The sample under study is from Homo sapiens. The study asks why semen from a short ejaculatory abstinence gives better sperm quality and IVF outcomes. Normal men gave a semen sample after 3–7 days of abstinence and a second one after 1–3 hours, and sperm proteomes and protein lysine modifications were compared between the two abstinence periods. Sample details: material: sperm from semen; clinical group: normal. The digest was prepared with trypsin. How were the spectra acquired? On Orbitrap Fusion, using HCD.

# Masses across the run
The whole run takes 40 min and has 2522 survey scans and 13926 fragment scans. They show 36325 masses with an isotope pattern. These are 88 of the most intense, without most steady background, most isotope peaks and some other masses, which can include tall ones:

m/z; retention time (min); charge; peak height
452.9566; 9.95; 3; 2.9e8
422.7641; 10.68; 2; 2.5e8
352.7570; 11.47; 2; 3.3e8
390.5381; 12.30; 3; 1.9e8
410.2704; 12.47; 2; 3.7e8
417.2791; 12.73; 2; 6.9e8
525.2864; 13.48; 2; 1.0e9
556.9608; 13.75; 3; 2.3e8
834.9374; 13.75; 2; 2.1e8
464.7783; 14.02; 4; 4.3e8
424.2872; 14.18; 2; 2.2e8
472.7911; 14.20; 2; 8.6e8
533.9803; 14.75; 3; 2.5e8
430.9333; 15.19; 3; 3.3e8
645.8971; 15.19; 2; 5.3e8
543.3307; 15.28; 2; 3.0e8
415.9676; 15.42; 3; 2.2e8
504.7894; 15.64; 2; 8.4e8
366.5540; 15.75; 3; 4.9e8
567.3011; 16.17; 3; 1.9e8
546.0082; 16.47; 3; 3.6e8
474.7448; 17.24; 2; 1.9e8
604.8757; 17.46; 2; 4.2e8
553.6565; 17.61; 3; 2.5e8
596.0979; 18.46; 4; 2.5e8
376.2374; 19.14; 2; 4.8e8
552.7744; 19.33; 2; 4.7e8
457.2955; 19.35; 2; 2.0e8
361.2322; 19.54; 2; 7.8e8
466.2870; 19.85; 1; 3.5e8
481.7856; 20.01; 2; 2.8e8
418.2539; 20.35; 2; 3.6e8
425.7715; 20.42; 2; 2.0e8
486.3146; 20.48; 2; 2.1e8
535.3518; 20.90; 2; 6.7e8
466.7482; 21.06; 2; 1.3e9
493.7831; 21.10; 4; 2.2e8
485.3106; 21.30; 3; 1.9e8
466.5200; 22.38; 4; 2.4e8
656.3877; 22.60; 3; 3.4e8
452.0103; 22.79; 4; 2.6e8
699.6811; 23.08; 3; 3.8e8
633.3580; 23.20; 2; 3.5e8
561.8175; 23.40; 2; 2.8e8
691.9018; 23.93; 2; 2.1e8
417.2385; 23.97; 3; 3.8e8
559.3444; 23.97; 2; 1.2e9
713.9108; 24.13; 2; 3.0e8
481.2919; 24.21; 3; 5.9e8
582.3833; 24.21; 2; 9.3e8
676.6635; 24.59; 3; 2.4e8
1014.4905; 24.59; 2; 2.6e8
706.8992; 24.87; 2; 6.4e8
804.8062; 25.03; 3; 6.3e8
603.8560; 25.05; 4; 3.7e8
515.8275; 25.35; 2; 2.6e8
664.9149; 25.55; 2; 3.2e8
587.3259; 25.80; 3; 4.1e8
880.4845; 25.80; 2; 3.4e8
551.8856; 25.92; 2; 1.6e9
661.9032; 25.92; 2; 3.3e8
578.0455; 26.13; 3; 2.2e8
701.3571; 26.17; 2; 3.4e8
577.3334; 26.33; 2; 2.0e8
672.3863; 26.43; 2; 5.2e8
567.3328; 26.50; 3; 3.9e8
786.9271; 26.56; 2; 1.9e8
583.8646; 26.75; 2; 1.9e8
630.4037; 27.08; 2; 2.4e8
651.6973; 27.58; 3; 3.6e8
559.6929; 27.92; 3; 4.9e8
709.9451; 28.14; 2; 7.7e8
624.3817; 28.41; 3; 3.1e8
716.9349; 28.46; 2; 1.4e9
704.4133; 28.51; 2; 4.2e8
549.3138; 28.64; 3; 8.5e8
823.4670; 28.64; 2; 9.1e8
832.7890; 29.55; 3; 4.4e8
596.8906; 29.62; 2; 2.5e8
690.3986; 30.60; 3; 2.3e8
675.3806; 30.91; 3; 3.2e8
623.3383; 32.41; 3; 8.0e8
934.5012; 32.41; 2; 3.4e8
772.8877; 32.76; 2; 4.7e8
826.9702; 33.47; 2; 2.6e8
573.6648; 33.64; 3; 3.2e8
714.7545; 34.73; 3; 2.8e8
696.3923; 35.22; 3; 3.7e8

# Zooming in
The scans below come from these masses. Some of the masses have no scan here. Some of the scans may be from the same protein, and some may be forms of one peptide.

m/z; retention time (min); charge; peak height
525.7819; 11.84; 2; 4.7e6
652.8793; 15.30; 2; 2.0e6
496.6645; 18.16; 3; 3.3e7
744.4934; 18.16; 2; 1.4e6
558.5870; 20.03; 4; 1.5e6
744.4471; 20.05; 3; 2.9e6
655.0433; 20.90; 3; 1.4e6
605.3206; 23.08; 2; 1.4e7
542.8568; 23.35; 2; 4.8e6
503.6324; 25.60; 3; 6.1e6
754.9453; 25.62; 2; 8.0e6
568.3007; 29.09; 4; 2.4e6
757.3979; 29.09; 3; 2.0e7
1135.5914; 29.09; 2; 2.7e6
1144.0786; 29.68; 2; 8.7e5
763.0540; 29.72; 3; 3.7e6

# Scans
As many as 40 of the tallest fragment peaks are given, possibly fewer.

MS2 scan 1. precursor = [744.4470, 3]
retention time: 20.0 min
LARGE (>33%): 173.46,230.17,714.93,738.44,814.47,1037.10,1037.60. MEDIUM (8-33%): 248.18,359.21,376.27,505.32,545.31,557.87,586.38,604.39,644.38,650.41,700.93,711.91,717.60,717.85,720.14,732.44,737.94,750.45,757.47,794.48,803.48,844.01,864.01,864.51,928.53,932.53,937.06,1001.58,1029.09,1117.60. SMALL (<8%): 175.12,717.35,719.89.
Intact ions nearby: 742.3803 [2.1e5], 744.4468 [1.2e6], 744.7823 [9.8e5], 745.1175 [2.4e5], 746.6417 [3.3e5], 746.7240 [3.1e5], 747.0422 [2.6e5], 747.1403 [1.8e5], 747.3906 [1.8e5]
Best hit: [TMT6plex]-ESVVLK[TMT6plex]GQEAQVEK[TMT6plex]
Assignment confidence: confident
Lower-ranked matches: none
Annotated peaks:
- y1 +K[TMT6plex], 376.27
- y2 +E, 505.32
- y3 +V, 604.39
- y4 +Q, 732.44
- y5 +A, 803.48
- y6 +E, 932.53
- y8 +GQ, 1117.60
- y9^2 +K[TMT6plex], 737.94
- y10^2 +L, 794.48
- y11^2 +V, 844.01
- y13^2 +SV, 937.06
- b1 +[TMT6plex]-E, 359.21
- b3 +SV, 545.31
- b4 +V, 644.38
- b5 +L, 757.47
- b6^2 +K[TMT6plex], 557.87
- b7^2 +G, 586.38
- b8^2 +Q, 650.41
- b9^2 +E, 714.93
- b10^2 +A, 750.45
- b11^2 +Q, 814.47
- b12^2 +V, 864.01
- b13^2 +E, 928.53
- precursor-H2O^3, 738.44
- intact tag, 230.17
- b12^2 isotope, 864.51

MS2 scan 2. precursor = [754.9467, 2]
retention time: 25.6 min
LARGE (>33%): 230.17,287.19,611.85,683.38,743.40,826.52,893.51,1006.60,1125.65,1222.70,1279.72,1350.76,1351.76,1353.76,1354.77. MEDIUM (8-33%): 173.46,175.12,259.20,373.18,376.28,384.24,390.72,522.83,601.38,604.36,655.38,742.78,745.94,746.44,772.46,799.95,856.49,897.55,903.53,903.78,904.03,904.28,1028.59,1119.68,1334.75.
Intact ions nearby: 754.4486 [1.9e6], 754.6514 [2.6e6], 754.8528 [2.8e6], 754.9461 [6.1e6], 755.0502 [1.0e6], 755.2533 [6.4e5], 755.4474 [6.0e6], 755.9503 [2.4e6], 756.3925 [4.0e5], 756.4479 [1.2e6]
Best hit: [TMT6plex]-GPPMAPIIISQR
Assignment confidence: confident
Lower-ranked matches: none
Annotated peaks:
- y1 +R, 175.12
- y7, 826.52
- y8 +A, 897.55
- y9 +M, 1028.59
- y10 +P, 1125.65
- y11 +P, 1222.70
- y11^2, 611.85
- b1 +[TMT6plex]-G, 287.19
- b2 +P, 384.24
- b5 +PMA, 683.38
- b7 +PI, 893.51
- b8 +I, 1006.60
- b9 +I, 1119.68
- y3-NH3, 373.18
- a1, 259.20
- a5, 655.38
- precursor-H2O^2, 745.94
- intact tag, 230.17
- precursor-H2O^2 isotope, 746.44

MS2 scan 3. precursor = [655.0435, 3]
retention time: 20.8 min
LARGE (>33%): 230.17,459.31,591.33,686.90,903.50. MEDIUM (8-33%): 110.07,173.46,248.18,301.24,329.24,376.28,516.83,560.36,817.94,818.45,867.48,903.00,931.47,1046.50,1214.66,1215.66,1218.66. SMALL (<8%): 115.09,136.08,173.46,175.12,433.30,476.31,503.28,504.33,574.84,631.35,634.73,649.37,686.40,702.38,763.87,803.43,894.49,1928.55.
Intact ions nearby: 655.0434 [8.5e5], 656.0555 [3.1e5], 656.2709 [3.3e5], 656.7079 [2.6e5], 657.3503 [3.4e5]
Best hit: [TMT6plex]-VFDPQN[Deamidated]DK[TMT6plex]PSK[TMT6plex]
Assignment confidence: fairly confident
Lower-ranked matches: none
Annotated peaks:
- y1 +K[TMT6plex], 376.28
- y3 +PS, 560.36
- y4^2 +K[TMT6plex], 459.31
- y5^2 +D, 516.83
- y8^2 +PQN[Deamidated], 686.90
- y10^2 +FD, 817.94
- b1 +[TMT6plex]-V, 329.24
- b2 +F, 476.31
- b3 +D, 591.33
- b6 +PQN[Deamidated], 931.47
- b7 +D, 1046.50
- b8^2 +K[TMT6plex], 702.38
- a1, 301.24
- precursor-NH3^3, 649.37
- intact tag, 230.17
- y10^2 isotope, 818.45

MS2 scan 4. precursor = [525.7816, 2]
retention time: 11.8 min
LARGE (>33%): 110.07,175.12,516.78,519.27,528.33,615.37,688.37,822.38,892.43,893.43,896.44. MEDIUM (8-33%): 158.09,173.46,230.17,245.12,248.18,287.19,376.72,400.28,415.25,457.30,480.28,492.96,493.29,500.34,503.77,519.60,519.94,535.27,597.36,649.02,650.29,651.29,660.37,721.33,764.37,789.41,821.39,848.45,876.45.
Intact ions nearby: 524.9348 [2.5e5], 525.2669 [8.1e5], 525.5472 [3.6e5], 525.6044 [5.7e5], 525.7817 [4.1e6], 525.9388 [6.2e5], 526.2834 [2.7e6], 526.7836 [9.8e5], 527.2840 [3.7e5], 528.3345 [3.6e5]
Best hit: [TMT6plex]-GLGAC[Carbamidomethyl]TSR
Assignment confidence: confident
Lower-ranked matches: none
Annotated peaks:
- y1 +R, 175.12
- y6, 651.29
- y7 +L, 764.37
- b1 +[TMT6plex]-G, 287.19
- b2 +L, 400.28
- b3 +G, 457.30
- b4 +A, 528.33
- b5 +C[Carbamidomethyl], 688.37
- b6 +T, 789.41
- b7 +S, 876.45
- y1-NH3, 158.09
- y2-NH3, 245.12
- a4, 500.34
- a5, 660.37
- a7, 848.45
- precursor-H2O^2, 516.78
- intact tag, 230.17

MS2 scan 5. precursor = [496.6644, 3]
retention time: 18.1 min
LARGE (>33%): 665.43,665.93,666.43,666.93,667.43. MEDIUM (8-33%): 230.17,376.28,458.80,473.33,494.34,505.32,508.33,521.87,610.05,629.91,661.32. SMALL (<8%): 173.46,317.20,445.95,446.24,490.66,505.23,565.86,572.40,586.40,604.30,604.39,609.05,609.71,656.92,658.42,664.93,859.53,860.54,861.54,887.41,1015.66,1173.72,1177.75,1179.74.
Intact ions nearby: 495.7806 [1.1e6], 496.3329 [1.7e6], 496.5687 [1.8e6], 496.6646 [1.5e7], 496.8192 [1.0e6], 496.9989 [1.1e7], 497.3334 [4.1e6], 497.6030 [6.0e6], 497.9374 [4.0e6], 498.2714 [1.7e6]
Best hit: [TMT6plex]-SELK[TMT6plex]VPK[TMT6plex]
Assignment confidence: confident
Lower-ranked matches: none
Annotated peaks:
- y1 +K[TMT6plex], 376.28
- y2 +P, 473.33
- y3 +V, 572.40
- y5^2 +LK[TMT6plex], 521.87
- y6^2 +E, 586.40
- b1 +[TMT6plex]-S, 317.20
- b2 +E, 446.24
- b4^2 +LK[TMT6plex], 458.80
- b5 +V, 1015.66
- b5^2, 508.33
- precursor-H2O^3, 490.66
- intact tag, 230.17
Apparently also in the isolation window: [TMT6plex]-DC[Carbamidomethyl]VGPEVEK[TMT6plex], charge 3, m/z 497.60; its peaks: b2 505.23, y2 505.32, b3 604.30, y3 604.39, b4 661.32, b6 887.41

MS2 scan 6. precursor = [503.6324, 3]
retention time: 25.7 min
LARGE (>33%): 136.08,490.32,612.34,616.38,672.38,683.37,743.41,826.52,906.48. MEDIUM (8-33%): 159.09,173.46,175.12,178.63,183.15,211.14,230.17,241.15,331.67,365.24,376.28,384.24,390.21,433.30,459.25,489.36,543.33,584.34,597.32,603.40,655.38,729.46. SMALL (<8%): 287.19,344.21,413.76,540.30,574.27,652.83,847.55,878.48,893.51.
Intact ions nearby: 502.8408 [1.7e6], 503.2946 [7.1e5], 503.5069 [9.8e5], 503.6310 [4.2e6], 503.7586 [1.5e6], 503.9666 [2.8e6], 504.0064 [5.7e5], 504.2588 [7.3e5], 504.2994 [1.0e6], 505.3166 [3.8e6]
Same neutral mass as scan 2, at another charge and at about the same time. Shared peaks include that scan's b1, b2, b5, b7, y1 and y7.
Best hit: [TMT6plex]-GPPMAPIIISQR
Assignment confidence: confident
Lower-ranked matches: none
Annotated peaks:
- y1 +R, 175.12
- y3 +SQ, 390.21
- y5 +II, 616.38
- y6 +I, 729.46
- y6^2, 365.24
- y7 +P, 826.52
- y7^2, 413.76
- b1 +[TMT6plex]-G, 287.19
- b2 +P, 384.24
- b4 +PM, 612.34
- b5 +A, 683.37
- b7 +PI, 893.51
- a4, 584.34
- a5, 655.38
- intact tag, 230.17

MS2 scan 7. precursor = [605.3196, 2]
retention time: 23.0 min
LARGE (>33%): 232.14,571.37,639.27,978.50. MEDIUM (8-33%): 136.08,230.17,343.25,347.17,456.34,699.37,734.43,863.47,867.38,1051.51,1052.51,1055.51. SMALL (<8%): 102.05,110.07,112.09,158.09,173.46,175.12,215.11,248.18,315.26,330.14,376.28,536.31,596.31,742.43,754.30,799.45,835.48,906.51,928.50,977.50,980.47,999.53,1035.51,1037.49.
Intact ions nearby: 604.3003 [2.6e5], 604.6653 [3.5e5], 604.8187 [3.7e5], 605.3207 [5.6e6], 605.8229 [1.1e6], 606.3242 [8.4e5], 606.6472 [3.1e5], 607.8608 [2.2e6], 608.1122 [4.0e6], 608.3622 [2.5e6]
Best hit: [TMT6plex]-LLDYEDGR
Assignment confidence: confident
Lower-ranked matches: none
Annotated peaks:
- y1 +R, 175.12
- y2 +G, 232.14
- y3 +D, 347.17
- y5 +YE, 639.27
- y6 +D, 754.30
- y7 +L, 867.38
- b1 +[TMT6plex]-L, 343.25
- b2 +L, 456.34
- b3 +D, 571.37
- b4 +Y, 734.43
- b5 +E, 863.47
- b6 +D, 978.50
- b7 +G, 1035.51
- y1-NH3, 158.09
- y2-NH3, 215.11
- y3-NH3, 330.14
- a1, 315.26
- a5, 835.48
- precursor-H2O^2, 596.31
- Imm-E, 102.05
- Imm-R-NH3, 112.09
- Imm-Y, 136.08
- intact tag, 230.17

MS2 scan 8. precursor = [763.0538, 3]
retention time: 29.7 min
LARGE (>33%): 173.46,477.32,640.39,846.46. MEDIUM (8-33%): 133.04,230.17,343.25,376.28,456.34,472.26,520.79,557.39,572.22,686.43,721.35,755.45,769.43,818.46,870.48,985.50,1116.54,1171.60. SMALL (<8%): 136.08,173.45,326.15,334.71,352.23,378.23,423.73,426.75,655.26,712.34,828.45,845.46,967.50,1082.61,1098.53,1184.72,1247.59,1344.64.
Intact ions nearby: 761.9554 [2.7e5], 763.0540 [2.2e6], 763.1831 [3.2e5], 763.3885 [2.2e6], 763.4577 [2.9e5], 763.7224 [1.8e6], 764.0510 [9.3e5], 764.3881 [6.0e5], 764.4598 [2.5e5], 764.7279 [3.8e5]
Best hit: [TMT6plex]-LLTEC[Carbamidomethyl]PPMMDTEYTK[TMT6plex]
Assignment confidence: confident
Lower-ranked matches: none
Annotated peaks:
- y1 +K[TMT6plex], 376.28
- y2 +T, 477.32
- y3 +Y, 640.39
- y4 +E, 769.43
- y5 +T, 870.48
- y6 +D, 985.50
- y7 +M, 1116.54
- y8 +M, 1247.59
- y9 +P, 1344.64
- y10^2 +P, 721.35
- b1 +[TMT6plex]-L, 343.25
- b2 +L, 456.34
- b3 +T, 557.39
- b4 +E, 686.43
- b5 +C[Carbamidomethyl], 846.46
- b8 +PPM, 1171.60
- y6-H2O, 967.50
- y7-H2O, 1098.53
- y10-H2O^2, 712.34
- b5-H2O, 828.45
- a5, 818.46
- internal-PPM, 326.15
- internal-PPMMD, 572.22
- Imm-C(cam), 133.04
- Imm-Y, 136.08
- intact tag, 230.17

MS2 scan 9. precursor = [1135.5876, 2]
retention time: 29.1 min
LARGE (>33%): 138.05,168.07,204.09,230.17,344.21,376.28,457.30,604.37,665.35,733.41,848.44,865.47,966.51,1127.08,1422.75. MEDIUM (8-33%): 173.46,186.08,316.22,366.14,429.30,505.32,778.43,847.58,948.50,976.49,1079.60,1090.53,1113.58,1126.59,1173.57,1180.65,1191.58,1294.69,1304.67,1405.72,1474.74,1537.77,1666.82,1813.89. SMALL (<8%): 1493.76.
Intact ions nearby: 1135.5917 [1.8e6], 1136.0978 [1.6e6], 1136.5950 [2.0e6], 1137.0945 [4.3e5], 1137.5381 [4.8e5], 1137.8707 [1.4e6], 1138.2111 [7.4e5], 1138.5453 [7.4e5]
Best hit: [TMT6plex]-NLFEDQNTLTSIC[Carbamidomethyl]EK[TMT6plex]
Assignment confidence: confident
Lower-ranked matches: none
Annotated peaks:
- y1 +K[TMT6plex], 376.28
- y2 +E, 505.32
- y3 +C[Carbamidomethyl], 665.35
- y4 +I, 778.43
- y5 +S, 865.47
- y6 +T, 966.51
- y7 +L, 1079.60
- y8 +T, 1180.65
- y9 +N, 1294.69
- y10 +Q, 1422.75
- y11 +D, 1537.77
- y12 +E, 1666.82
- y13 +F, 1813.89
- b1 +[TMT6plex]-N, 344.21
- b2 +L, 457.30
- b3 +F, 604.37
- b4 +E, 733.41
- b5 +D, 848.44
- b6 +Q, 976.49
- b7 +N, 1090.53
- b8 +T, 1191.58
- b9 +L, 1304.67
- b10 +T, 1405.72
- y6-H2O, 948.50
- b8-H2O, 1173.57
- b11-H2O, 1474.74
- a1, 316.22
- a2, 429.30
- precursor-H2O^2, 1126.59
- precursor-NH3^2, 1127.08
- intact tag, 230.17

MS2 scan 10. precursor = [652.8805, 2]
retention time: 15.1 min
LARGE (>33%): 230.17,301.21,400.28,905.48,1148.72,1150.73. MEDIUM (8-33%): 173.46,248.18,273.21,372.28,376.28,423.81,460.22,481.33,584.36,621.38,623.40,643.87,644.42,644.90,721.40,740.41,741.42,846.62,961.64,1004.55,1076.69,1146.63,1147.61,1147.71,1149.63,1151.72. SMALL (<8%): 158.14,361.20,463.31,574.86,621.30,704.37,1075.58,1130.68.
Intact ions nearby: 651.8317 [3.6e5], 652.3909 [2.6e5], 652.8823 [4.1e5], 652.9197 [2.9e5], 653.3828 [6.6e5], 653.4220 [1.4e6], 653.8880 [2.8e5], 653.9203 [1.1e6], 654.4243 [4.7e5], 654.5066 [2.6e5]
Best hit: [TMT6plex]-AVPSPPPASPR
Assignment confidence: tentative
Lower-ranked matches: none
Annotated peaks:
- y7, 721.40
- y7^2, 361.20
- y9 +PS, 905.48
- y10 +V, 1004.55
- b1 +[TMT6plex]-A, 301.21
- b2 +V, 400.28
- b4 +PS, 584.36
- y7-NH3, 704.37
- a1, 273.21
- a2, 372.28
- precursor-H2O^2, 643.87
- intact tag, 230.17

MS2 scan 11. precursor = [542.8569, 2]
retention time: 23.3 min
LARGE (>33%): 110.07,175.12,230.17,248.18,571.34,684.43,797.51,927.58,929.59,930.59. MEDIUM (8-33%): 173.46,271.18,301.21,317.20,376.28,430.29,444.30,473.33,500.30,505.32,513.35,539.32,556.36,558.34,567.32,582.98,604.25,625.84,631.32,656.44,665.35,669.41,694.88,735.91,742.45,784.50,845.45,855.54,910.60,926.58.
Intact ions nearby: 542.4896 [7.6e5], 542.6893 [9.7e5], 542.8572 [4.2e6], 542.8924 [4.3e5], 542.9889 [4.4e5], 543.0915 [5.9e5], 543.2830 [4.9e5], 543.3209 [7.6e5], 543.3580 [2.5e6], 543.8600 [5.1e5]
Best hit: [TMT6plex]-AGAAAILIR
Assignment confidence: confident
Lower-ranked matches: none
Annotated peaks:
- y1 +R, 175.12
- y8, 784.50
- b1 +[TMT6plex]-A, 301.21
- b4 +GAA, 500.30
- b5 +A, 571.34
- b6 +I, 684.43
- b7 +L, 797.51
- b8 +I, 910.60
- y2-NH3, 271.18
- intact tag, 230.17

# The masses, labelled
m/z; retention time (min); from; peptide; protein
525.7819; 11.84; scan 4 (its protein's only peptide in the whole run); [TMT6plex]-GLGAC[Carbamidomethyl]TSR; NIF3L1 (rests on one peptide)
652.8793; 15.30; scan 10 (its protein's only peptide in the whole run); [TMT6plex]-AVPSPPPASPR (uncertain); HTRA2, if the peptide is right (rests on one peptide)
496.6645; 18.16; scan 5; [TMT6plex]-SELK[TMT6plex]VPK[TMT6plex]; TSBP1
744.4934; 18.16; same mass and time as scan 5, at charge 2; [TMT6plex]-SELK[TMT6plex]VPK[TMT6plex]; TSBP1
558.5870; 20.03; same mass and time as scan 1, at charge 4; [TMT6plex]-ESVVLK[TMT6plex]GQEAQVEK[TMT6plex]; TSBP1
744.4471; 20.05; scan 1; [TMT6plex]-ESVVLK[TMT6plex]GQEAQVEK[TMT6plex]; TSBP1
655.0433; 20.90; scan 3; [TMT6plex]-VFDPQN[Deamidated]DK[TMT6plex]PSK[TMT6plex]; ARPC3
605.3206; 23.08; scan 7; [TMT6plex]-LLDYEDGR; TSBP1
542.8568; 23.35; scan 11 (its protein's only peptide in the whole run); [TMT6plex]-AGAAAILIR; IBA57 (rests on one peptide)
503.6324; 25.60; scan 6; [TMT6plex]-GPPMAPIIISQR; TSBP1
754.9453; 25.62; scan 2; [TMT6plex]-GPPMAPIIISQR; TSBP1
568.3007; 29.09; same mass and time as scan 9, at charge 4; [TMT6plex]-NLFEDQNTLTSIC[Carbamidomethyl]EK[TMT6plex]; CSE1L
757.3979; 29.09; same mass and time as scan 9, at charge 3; [TMT6plex]-NLFEDQNTLTSIC[Carbamidomethyl]EK[TMT6plex]; CSE1L
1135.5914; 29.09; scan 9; [TMT6plex]-NLFEDQNTLTSIC[Carbamidomethyl]EK[TMT6plex]; CSE1L
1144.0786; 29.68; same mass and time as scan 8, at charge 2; [TMT6plex]-LLTEC[Carbamidomethyl]PPMMDTEYTK[TMT6plex]; CSE1L
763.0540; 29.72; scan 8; [TMT6plex]-LLTEC[Carbamidomethyl]PPMMDTEYTK[TMT6plex]; CSE1L

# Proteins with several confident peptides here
- Scans 1, 2, 5, 6 and 7: 4 peptides of Testis-expressed basic protein 1 (TSBP1, Q5SRN2). These scans cover residues 48-55, 180-191 and 402-422 of its 563 residues.
- Scans 8 and 9: 2 peptides of Exportin-2 (CSE1L, P55060). These scans cover residues 332-346 and 849-863 of its 971 residues.